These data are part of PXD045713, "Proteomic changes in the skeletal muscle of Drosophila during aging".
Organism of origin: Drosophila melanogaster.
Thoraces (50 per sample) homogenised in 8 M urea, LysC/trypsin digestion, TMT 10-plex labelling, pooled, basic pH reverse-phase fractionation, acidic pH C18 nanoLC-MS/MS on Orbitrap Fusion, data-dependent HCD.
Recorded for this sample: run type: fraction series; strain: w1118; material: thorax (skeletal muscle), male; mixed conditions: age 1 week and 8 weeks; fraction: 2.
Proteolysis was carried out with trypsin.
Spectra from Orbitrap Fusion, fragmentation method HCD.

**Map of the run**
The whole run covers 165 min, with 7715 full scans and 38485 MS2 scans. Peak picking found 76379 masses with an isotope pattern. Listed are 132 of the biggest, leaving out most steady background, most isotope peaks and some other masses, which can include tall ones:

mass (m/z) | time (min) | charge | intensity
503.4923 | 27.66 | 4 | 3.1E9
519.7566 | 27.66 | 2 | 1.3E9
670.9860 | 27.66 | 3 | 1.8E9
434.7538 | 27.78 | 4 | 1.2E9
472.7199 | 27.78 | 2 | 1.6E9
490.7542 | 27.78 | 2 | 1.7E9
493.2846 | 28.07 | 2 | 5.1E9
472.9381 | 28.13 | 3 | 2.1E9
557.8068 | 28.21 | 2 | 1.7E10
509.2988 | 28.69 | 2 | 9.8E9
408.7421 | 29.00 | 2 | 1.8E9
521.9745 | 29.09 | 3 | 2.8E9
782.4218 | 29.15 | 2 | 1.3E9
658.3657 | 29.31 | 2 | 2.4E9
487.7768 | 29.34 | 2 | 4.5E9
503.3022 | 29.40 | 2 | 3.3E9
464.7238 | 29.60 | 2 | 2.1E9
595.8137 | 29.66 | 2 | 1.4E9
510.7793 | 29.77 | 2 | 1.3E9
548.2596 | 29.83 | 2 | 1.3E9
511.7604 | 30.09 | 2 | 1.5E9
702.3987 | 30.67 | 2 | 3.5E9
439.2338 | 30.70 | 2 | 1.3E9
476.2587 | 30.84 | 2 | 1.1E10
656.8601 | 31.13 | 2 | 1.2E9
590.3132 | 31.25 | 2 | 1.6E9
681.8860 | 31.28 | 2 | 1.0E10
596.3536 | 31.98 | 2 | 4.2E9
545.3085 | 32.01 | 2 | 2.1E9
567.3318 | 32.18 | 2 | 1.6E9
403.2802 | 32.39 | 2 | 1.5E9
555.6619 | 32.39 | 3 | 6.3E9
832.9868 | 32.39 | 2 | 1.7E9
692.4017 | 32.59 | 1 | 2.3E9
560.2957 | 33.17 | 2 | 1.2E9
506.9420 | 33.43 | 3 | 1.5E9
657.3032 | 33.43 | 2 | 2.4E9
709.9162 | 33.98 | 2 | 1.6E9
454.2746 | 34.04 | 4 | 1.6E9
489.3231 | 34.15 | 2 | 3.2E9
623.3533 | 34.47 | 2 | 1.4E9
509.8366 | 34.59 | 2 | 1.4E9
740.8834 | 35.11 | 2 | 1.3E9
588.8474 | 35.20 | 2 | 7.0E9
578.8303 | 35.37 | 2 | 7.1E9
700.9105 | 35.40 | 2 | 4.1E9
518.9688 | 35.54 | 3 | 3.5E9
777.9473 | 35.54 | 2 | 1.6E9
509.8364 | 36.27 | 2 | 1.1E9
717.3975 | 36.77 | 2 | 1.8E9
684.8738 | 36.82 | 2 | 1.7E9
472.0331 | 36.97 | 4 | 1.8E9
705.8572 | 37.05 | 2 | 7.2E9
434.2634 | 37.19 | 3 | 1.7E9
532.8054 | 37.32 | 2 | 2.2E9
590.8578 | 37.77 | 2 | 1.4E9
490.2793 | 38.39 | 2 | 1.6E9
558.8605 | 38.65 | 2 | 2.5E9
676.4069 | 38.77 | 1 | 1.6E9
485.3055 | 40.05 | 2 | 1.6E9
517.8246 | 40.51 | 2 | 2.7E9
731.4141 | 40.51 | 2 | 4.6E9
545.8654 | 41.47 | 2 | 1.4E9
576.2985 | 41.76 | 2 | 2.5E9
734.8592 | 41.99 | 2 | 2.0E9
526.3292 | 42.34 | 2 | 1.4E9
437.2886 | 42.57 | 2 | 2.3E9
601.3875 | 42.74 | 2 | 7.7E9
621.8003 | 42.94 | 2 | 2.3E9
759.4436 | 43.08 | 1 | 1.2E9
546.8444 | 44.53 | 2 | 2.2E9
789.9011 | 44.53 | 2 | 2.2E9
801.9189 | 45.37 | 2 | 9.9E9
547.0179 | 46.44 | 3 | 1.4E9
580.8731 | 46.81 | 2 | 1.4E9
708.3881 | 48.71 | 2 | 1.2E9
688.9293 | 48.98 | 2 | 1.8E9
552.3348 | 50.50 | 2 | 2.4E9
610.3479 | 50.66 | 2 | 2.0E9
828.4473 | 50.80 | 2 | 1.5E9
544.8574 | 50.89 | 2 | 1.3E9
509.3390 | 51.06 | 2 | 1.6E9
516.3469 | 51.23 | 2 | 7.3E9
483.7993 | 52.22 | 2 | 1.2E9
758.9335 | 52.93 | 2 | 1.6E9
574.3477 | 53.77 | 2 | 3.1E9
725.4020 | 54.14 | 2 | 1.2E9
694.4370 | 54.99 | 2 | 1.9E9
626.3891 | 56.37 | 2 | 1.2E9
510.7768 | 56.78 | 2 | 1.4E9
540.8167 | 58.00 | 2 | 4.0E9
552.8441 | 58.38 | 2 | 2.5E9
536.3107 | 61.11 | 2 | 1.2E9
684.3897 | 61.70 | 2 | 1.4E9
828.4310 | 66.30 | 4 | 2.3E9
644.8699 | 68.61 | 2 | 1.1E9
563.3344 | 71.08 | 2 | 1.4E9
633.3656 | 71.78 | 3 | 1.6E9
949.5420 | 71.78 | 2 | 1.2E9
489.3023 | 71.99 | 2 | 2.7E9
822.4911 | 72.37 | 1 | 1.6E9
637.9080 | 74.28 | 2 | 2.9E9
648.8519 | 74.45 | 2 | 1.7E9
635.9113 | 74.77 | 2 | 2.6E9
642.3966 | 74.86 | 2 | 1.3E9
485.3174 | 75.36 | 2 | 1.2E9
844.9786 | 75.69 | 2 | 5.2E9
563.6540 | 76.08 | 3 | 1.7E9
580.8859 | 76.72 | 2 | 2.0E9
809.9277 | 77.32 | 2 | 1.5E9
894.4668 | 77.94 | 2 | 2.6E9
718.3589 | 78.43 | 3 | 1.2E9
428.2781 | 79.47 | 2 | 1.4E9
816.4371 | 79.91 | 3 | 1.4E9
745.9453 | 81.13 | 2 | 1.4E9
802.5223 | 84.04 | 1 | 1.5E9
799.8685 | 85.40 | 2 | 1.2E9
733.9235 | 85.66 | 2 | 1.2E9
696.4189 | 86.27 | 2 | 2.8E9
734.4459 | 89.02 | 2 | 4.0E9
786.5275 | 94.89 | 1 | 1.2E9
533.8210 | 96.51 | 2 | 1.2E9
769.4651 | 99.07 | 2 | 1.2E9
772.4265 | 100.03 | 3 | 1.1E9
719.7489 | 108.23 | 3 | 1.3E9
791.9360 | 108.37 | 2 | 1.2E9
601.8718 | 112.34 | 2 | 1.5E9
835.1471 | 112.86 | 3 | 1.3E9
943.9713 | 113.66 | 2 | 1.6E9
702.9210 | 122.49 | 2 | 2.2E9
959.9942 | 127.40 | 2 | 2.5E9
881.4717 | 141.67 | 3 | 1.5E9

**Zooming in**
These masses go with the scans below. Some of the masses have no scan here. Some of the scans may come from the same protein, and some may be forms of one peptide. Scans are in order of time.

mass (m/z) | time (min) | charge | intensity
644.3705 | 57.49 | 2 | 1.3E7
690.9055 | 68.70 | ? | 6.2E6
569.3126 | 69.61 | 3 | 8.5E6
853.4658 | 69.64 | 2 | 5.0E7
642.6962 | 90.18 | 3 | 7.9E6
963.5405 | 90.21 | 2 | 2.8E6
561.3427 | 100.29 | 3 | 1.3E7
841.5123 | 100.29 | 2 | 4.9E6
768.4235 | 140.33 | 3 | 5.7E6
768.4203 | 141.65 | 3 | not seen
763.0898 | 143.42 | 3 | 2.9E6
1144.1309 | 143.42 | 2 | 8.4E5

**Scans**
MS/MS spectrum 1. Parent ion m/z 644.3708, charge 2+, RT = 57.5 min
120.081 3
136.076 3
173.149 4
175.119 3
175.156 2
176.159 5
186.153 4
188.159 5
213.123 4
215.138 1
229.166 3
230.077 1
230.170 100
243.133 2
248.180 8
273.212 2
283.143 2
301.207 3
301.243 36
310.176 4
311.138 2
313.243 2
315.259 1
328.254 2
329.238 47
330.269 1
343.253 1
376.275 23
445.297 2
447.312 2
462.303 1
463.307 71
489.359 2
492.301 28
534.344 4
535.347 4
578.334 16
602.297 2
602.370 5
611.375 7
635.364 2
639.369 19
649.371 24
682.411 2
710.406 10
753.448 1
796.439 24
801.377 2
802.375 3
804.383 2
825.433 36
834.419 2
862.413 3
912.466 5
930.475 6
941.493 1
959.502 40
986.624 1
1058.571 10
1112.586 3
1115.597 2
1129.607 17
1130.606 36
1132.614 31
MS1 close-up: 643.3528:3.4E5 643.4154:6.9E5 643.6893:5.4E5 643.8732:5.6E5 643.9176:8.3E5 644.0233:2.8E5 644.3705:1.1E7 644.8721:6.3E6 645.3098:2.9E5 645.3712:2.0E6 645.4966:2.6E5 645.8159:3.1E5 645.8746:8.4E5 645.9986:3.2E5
Best hit: (+229.16)-VYFADSK(+229.16), secure
Protein: Megalin, isoform A (mgl, A8JTM7)
Peak labels:
120.08,Imm-F
136.08,Imm-Y
230.17,tag ion
283.14,int YF-CO
301.24,a1
311.14,int YF
329.24,b1
376.28,y1
445.30,y2-H2O
463.31,y2
492.30,b2
578.33,y3
611.38,a3
635.36,p-H2O++
639.37,b3
649.37,y4
682.41,a4
710.41,b4
796.44,y5
825.43,b5
912.47,b6
941.49,y6-H2O
959.50,y6

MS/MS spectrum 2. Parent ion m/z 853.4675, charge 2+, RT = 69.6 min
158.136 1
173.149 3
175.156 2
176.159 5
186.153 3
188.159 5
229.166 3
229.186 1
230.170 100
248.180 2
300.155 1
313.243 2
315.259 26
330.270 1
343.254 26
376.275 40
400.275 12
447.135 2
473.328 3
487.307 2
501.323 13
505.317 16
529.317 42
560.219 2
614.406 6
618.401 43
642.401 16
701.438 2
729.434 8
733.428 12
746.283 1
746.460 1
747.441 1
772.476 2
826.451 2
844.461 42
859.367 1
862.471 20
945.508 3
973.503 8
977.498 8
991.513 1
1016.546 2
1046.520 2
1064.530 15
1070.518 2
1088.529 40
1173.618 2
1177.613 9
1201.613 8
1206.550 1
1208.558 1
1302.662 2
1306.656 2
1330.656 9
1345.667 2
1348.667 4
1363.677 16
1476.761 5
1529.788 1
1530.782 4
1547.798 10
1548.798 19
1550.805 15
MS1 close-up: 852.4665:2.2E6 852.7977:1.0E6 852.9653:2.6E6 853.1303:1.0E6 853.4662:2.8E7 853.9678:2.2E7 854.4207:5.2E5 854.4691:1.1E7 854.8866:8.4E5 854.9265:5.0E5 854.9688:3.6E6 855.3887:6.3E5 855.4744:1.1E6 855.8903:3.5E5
Best hit: (+229.16)-IGELSDEDLEK(+229.16), secure
Protein: Dual specificity mitogen-activated protein kinase kinase dSOR1 (Dsor1, Q24324)
Peak labels:
230.17,tag ion
300.16,int GEL
315.26,a1
343.25,b1
376.28,y1
400.28,b2
447.14,int SDED
487.31,y2-H2O
501.32,a3
505.32,y2
529.32,b3
614.41,a4
618.40,y3
642.40,b4
701.44,a5
729.43,b5
733.43,y4
826.45,b6-H2O
844.46,b6
862.47,y5
945.51,a7
973.50,b7
977.50,y6
1046.52,y7-H2O
1064.53,y7
1070.52,b8-H2O
1088.53,b8
1173.62,a9
1177.61,y8
1201.61,b9
1302.66,a10
1306.66,y9
1330.66,b10
1345.67,y10-H2O
1363.68,y10

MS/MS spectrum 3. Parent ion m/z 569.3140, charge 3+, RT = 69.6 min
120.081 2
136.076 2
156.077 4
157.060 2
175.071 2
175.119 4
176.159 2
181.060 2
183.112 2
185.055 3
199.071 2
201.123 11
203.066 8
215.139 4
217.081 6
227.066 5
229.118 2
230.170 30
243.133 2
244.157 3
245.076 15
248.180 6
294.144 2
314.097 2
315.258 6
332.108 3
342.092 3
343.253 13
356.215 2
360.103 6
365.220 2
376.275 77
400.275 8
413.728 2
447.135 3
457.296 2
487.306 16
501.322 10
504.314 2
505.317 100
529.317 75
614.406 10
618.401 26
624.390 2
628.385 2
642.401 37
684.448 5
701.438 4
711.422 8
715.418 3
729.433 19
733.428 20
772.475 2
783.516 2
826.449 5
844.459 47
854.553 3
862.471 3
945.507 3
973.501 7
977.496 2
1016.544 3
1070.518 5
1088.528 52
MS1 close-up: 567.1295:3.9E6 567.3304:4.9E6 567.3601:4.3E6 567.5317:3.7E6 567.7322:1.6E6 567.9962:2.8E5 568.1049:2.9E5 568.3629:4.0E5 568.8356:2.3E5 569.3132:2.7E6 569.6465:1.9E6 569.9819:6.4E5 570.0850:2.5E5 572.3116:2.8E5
Same neutral mass as scan 2, in a different charge state and at about the same time. Shared peaks include that scan's b7, b8, y1, y2, y3, y4, y5 and y6.
Best hit: (+229.16)-IGELSDEDLEK(+229.16), secure
Protein: Dual specificity mitogen-activated protein kinase kinase dSOR1 (Dsor1, Q24324)
Peak labels:
175.07,int SD-CO
183.11,int LS-H2O
185.06,int SD-H2O
201.12,int LS
203.07,int SD
215.14,int EL-CO
217.08,int DE-CO
227.07,int DE-H2O
229.12,int DL
230.17,tag ion
243.13,int EL
244.16,y2-H2O++
245.08,int DE
314.10,int SDE-H2O
315.26,a1
332.11,int SDE
342.09,int DED-H2O
343.25,b1
360.10,int DED
376.28,y1
400.28,b2
447.14,int SDED
487.31,y2-H2O
501.32,a3
505.32,y2
529.32,b3
614.41,a4
618.40,y3
624.39,b4-H2O
642.40,b4
701.44,a5
711.42,b5-H2O
715.42,y4-H2O
729.43,b5
733.43,y4
826.45,b6-H2O
844.46,b6
862.47,y5
945.51,a7
973.50,b7
977.50,y6
1070.52,b8-H2O
1088.53,b8

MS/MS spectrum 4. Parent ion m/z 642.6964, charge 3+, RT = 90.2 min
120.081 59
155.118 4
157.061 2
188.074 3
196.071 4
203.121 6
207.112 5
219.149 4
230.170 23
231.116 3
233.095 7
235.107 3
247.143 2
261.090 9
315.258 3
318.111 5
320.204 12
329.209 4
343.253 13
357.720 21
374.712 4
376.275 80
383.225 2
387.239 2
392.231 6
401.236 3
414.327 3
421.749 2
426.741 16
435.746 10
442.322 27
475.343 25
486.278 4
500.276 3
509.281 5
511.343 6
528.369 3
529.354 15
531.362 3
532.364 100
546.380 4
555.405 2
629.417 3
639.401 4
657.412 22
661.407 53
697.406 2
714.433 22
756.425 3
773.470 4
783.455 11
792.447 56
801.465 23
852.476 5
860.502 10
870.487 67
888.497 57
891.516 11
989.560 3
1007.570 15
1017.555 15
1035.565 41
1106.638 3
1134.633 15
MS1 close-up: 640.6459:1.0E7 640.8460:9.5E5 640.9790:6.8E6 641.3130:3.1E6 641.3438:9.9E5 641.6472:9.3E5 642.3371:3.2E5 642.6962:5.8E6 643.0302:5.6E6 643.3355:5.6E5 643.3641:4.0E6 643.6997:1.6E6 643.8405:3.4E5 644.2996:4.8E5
Best hit: (+229.16)-LVSQGSSFVMEGVK(+229.16), secure
Protein: Protein sly1 homolog (Slh, Q24179)
Peak labels:
120.08,Imm-F
203.12,int VM-CO
207.11,int SF-CO
219.15,int FV-CO
230.17,tag ion
231.12,int VM
233.10,int ME-CO
235.11,int SF
247.14,int FV
261.09,int ME
315.26,a1
318.11,int MEG
343.25,b1
376.28,y1
414.33,a2
442.32,b2
475.34,y2
511.34,b3-H2O
529.35,b3
532.36,y3
629.42,a4
639.40,b4-H2O
657.41,b4
661.41,y4
697.41,b5-NH3
714.43,b5
773.47,a6
783.46,b6-H2O
792.45,y5
801.47,b6
860.50,a7
870.49,b7-H2O
888.50,b7
891.52,y6
1007.57,a8
1017.56,b8-H2O
1035.57,b8
1106.64,a9
1134.63,b9

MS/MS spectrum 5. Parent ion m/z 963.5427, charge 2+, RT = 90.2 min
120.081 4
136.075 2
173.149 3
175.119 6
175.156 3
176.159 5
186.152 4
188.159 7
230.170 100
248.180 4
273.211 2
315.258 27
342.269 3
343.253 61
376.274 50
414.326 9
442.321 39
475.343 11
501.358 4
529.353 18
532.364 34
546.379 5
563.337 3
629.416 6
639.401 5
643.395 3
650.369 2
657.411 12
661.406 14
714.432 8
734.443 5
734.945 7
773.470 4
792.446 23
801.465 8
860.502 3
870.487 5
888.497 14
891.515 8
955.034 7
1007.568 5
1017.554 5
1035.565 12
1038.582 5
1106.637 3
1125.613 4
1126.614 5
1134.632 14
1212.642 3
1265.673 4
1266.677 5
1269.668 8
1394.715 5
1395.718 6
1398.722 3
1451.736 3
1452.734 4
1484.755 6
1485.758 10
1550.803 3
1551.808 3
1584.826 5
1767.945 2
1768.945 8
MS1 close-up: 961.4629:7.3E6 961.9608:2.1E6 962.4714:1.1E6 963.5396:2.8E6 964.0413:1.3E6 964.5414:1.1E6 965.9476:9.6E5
Same neutral mass as scan 4, in a different charge state and at about the same time. Shared peaks include that scan's b8, b9, y1, y2, y3, y4, y5 and y6.
Best hit: (+229.16)-LVSQGSSFVMEGVK(+229.16), secure
Protein: Protein sly1 homolog (Slh, Q24179)
Peak labels:
120.08,Imm-F
230.17,tag ion
315.26,a1
343.25,b1
376.27,y1
414.33,a2
442.32,b2
475.34,y2
501.36,a3
529.35,b3
532.36,y3
629.42,a4
639.40,b4-H2O
643.40,y4-H2O
657.41,b4
661.41,y4
714.43,b5
773.47,a6
792.45,y5
801.47,b6
860.50,a7
870.49,b7-H2O
888.50,b7
891.52,y6
955.03,p-NH3++
1007.57,a8
1017.55,b8-H2O
1035.57,b8
1038.58,y7
1106.64,a9
1125.61,y8
1126.61,y8 13C
1134.63,b9
1212.64,y9
1265.67,b10
1266.68,b10 13C
1269.67,y10
1394.72,b11
1395.72,b11 13C
1451.74,b12
1452.73,b12 13C
1484.76,y12
1485.76,y12 13C
1550.80,b13
1551.81,b13 13C

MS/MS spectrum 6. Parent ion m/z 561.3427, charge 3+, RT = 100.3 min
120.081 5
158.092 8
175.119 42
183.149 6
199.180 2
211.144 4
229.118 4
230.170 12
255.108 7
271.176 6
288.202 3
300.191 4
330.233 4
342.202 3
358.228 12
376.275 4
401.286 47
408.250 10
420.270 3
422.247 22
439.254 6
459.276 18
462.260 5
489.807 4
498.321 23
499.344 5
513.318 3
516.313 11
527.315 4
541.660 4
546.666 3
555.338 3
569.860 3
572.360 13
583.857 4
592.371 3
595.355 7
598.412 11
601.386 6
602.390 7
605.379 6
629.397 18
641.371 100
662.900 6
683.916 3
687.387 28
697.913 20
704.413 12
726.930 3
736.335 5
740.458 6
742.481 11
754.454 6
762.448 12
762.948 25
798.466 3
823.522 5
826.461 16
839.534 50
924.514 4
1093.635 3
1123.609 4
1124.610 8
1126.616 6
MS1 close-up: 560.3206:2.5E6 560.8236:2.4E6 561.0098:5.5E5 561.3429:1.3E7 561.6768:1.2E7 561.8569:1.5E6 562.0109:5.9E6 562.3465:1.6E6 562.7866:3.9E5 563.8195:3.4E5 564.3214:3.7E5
Best hit: (+229.16)-QTLDRPLLDLLR, secure
Protein: Protein sly1 homolog (Slh, Q24179)
Peak labels:
158.09,y1-NH3
175.12,y1
183.15,int PL-CO
211.14,int PL
229.12,int LD
230.17,tag ion
271.18,y2-NH3
288.20,y2
330.23,a1
342.20,int LLD
358.23,b1
401.29,y3
420.27,y7++
422.25,b5++
439.25,int PLLD
459.28,b2
462.26,b6-NH3++
489.81,y8-NH3++
498.32,y8++
516.31,y4
527.32,b7++
555.34,p-H2O+++
572.36,b3
583.86,b8++
629.40,y5
641.37,b9++
662.90,y11++
687.39,b4
697.91,b10++
742.48,y6
754.45,b11++
826.46,b5-NH3
839.53,y7
1093.64,y9-NH3

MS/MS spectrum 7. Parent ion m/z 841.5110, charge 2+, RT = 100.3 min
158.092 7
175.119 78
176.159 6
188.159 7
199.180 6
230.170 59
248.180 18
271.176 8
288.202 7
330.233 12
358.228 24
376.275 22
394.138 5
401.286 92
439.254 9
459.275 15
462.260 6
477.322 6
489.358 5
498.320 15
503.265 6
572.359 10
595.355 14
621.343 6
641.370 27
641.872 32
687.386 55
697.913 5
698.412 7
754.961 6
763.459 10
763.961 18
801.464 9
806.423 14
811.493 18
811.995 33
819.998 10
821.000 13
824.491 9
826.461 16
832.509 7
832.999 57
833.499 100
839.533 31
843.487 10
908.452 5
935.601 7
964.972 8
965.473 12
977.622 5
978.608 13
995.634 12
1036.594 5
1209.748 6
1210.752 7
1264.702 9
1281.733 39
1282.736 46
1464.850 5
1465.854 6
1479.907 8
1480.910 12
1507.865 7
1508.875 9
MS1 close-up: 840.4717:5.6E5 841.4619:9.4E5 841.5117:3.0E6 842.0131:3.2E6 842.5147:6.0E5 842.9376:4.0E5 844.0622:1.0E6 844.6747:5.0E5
Same neutral mass as scan 6, at another charge and at about the same time. The peaks in common include scan 6's b4, b9++, b10++, y1, y2, y3, y7 and y8++.
Best hit: (+229.16)-QTLDRPLLDLLR, secure
Protein: Protein sly1 homolog (Slh, Q24179)
Peak labels:
158.09,y1-NH3
175.12,y1
230.17,tag ion
271.18,y2-NH3
288.20,y2
330.23,a1
358.23,b1
401.29,y3
439.25,int PLLD
459.28,b2
462.26,b6-NH3++
498.32,y8++
572.36,b3
641.37,b9++
641.87,b9++ 13C
687.39,b4
697.91,b10++
698.41,b10++ 13C
826.46,b5-NH3
832.51,p-H2O++
833.00,p-NH3++
833.50,p-NH3++ 13C
839.53,y7
843.49,b5
977.62,y8-H2O
978.61,y8-NH3
995.63,y8
1036.59,b7-NH3
1264.70,b9-NH3
1281.73,b9
1282.74,b9 13C

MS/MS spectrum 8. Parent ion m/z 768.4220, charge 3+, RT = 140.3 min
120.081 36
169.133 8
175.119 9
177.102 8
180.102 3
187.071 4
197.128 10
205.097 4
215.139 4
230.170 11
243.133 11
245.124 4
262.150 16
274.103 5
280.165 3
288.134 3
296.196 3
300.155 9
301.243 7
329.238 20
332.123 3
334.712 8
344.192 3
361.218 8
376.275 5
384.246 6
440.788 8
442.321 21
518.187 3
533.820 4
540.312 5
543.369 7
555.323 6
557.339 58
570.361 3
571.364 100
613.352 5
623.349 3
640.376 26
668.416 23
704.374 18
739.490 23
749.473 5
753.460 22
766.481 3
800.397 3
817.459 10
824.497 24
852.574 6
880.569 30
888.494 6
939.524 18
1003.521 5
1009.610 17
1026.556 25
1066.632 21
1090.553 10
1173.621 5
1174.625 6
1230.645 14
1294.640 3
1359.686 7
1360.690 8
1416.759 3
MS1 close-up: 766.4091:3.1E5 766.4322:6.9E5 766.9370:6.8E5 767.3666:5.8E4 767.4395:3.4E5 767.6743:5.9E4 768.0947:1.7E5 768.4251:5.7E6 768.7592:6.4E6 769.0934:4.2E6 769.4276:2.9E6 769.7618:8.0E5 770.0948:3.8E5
Best hit: (+229.16)-VLEPVIEGFSDAIM(+15.99)PVVSR, secure
Protein: Megalin, isoform A (mgl, A8JTM7)
Peak labels:
120.08,Imm-F
169.13,int PV-CO
175.12,y1
177.10,int GF-CO
187.07,int EG
197.13,int PV
205.10,int GF
215.14,int LE-CO
230.17,tag ion
243.13,int LE
245.12,y2-NH3
262.15,y2
274.10,int SDA
296.20,int PVV
300.16,int IEG
301.24,a1
329.24,b1
344.19,y3-NH3
361.22,y3
442.32,b2
540.31,y5-NH3
543.37,a3
557.34,y5
571.36,b3
640.38,y6-CH4SO
668.42,b4
704.37,y6
749.47,b5-H2O
753.46,y7-CH4SO
817.46,y7
824.50,y8-CH4SO
852.57,a6
880.57,b6
888.49,y8
939.52,y9-CH4SO
1003.52,y9
1009.61,b7
1026.56,y10-CH4SO
1066.63,b8
1090.55,y10
1173.62,y11-CH4SO
1174.63,y11-CH4SO 13C
1230.65,y12-CH4SO
1294.64,y12
1359.69,y13-CH4SO
1360.69,y13-CH4SO 13C

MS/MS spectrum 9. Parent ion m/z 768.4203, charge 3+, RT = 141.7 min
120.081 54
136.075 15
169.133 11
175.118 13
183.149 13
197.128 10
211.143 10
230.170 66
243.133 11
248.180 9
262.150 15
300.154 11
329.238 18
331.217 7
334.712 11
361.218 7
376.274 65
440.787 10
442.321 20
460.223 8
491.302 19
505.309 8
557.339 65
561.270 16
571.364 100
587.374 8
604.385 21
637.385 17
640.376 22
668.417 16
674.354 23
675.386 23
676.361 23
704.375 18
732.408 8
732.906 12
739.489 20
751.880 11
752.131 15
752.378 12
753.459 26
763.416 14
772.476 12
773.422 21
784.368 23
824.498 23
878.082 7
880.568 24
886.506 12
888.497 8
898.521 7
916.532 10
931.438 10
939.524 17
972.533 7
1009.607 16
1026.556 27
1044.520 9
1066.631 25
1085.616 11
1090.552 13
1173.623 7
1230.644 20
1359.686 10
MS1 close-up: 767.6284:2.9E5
The same precursor as scan 8. The peaks in common include that scan's b8, y1, y2, y3, y5, y6, y8 and y10.
Best hit: (+229.16)-VLEPVIEGFSDAIM(+15.99)PVVSR, secure
Protein: Megalin, isoform A (mgl, A8JTM7)
Peak labels:
120.08,Imm-F
175.12,y1
230.17,tag ion
262.15,y2
300.15,int IEG
329.24,b1
361.22,y3
442.32,b2
557.34,y5
571.36,b3
640.38,y6-CH4SO
668.42,b4
704.38,y6
753.46,y7-CH4SO
824.50,y8-CH4SO
880.57,b6
888.50,y8
939.52,y9-CH4SO
1009.61,b7
1026.56,y10-CH4SO
1066.63,b8
1090.55,y10
1173.62,y11-CH4SO
1230.64,y12-CH4SO
1359.69,y13-CH4SO

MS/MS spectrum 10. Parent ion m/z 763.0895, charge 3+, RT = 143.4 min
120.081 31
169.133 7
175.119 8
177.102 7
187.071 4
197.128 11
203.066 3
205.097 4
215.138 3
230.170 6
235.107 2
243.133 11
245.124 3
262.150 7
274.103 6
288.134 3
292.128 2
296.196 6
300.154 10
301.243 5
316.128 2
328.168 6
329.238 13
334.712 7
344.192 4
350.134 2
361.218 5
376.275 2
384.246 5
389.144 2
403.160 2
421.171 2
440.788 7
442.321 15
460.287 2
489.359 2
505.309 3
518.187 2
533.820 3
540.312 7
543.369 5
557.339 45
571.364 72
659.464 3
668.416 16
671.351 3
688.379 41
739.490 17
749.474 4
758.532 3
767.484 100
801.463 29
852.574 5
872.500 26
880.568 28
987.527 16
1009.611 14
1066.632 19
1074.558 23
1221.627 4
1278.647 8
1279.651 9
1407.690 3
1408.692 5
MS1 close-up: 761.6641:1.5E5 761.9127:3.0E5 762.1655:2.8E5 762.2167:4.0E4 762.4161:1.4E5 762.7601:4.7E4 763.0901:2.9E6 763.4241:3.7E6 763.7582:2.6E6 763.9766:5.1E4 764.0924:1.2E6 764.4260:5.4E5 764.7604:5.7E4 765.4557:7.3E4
Relative to scan 9, the neutral mass is about 15.99 Da lighter. The peaks in common include that scan's b4, b6, b7, b8, y1, y2, y3 and y5. Moved by the same mass: scan 9's y6 to 688.38, y8 to 872.50, y10 to 1074.56.
Best hit: (+229.16)-VLEPVIEGFSDAIMPVVSR, secure
Protein: Megalin, isoform A (mgl, A8JTM7)
Peak labels:
120.08,Imm-F
169.13,int PV-CO
175.12,y1
177.10,int GF-CO
187.07,int EG
197.13,int PV
203.07,int SD
205.10,int GF
215.14,int LE-CO
230.17,tag ion
235.11,int FS
243.13,int LE
245.12,y2-NH3
262.15,y2
274.10,int SDA
292.13,int GFS
296.20,int PVV
300.15,int IEG
301.24,a1
328.17,int MPV
329.24,b1
344.19,y3-NH3
350.13,int FSD
361.22,y3
421.17,int EGFS
442.32,b2
460.29,y4
540.31,y5-NH3
543.37,a3
557.34,y5
571.36,b3
668.42,b4
671.35,y6-NH3
688.38,y6
739.49,a5
749.47,b5-H2O
767.48,b5
801.46,y7
852.57,a6
872.50,y8
880.57,b6
987.53,y9
1009.61,b7
1066.63,b8
1074.56,y10
1221.63,y11
1278.65,y12
1279.65,y12 13C
1407.69,y13
1408.69,y13 13C

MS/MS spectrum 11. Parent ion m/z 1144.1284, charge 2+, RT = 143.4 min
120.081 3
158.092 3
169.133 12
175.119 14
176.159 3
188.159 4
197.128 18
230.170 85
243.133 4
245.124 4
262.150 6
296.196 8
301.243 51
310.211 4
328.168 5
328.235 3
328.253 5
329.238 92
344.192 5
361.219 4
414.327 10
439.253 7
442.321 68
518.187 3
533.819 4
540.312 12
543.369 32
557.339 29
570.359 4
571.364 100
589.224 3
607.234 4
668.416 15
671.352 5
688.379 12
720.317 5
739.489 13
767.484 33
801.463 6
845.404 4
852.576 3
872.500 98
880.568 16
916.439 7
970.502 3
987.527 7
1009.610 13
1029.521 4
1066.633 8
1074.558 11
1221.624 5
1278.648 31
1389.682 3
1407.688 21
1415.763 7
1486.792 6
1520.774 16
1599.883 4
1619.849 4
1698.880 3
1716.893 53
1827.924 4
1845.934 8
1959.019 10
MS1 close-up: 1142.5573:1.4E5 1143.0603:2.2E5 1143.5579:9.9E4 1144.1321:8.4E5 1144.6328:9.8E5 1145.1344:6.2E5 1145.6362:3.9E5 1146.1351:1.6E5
Same neutral mass as scan 10, at another charge and at about the same time. The peaks in common include scan 10's y6, y7, y8, y9, y10, y11, y12 and y13.
Best hit: (+229.16)-VLEPVIEGFSDAIMPVVSR, secure
Protein: Megalin, isoform A (mgl, A8JTM7)
Peak labels:
120.08,Imm-F
158.09,y1-NH3
169.13,int PV-CO
175.12,y1
197.13,int PV
230.17,tag ion
243.13,int LE
245.12,y2-NH3
262.15,y2
296.20,int PVV
301.24,a1
310.21,int PVI
328.17,int MPV
329.24,b1
344.19,y3-NH3
361.22,y3
414.33,a2
439.25,int LEPV
442.32,b2
540.31,y5-NH3
543.37,a3
557.34,y5
571.36,b3
668.42,b4
671.35,y6-NH3
688.38,y6
739.49,a5
767.48,b5
801.46,y7
852.58,a6
872.50,y8
880.57,b6
970.50,y9-NH3
987.53,y9
1009.61,b7
1066.63,b8
1074.56,y10
1221.62,y11
1278.65,y12
1389.68,y13-H2O
1407.69,y13
1415.76,b11
1486.79,b12
1520.77,y14
1599.88,b13
1619.85,y15
1698.88,y16-H2O
1716.89,y16
1827.92,y17-H2O
1845.93,y17
1959.02,y18

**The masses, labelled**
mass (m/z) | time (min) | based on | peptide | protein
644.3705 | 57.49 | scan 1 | (+229.16)-VYFADSK(+229.16) | mgl
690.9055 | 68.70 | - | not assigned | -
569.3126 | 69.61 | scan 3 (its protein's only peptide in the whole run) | (+229.16)-IGELSDEDLEK(+229.16) | Dsor1 (rests on one peptide)
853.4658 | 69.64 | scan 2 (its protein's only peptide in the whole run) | (+229.16)-IGELSDEDLEK(+229.16) | Dsor1 (rests on one peptide)
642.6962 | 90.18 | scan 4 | (+229.16)-LVSQGSSFVMEGVK(+229.16) | Slh
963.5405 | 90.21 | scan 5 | (+229.16)-LVSQGSSFVMEGVK(+229.16) | Slh
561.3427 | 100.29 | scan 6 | (+229.16)-QTLDRPLLDLLR | Slh
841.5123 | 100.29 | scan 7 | (+229.16)-QTLDRPLLDLLR | Slh
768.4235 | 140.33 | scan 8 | (+229.16)-VLEPVIEGFSDAIM(+15.99)PVVSR | mgl
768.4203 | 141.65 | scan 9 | (+229.16)-VLEPVIEGFSDAIM(+15.99)PVVSR | mgl
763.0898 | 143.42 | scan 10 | (+229.16)-VLEPVIEGFSDAIMPVVSR | mgl
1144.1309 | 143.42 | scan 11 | (+229.16)-VLEPVIEGFSDAIMPVVSR | mgl

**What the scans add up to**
- Scans 1, 8, 9, 10 and 11: 2 peptides of Megalin, isoform A (mgl, A8JTM7). These scans cover residues 824-842 and 1734-1740 of its 4769 residues.
- Scans 4, 5, 6 and 7: 2 peptides of Protein sly1 homolog (Slh, Q24179). These scans cover residues 416-427 and 509-522 of its 639 residues.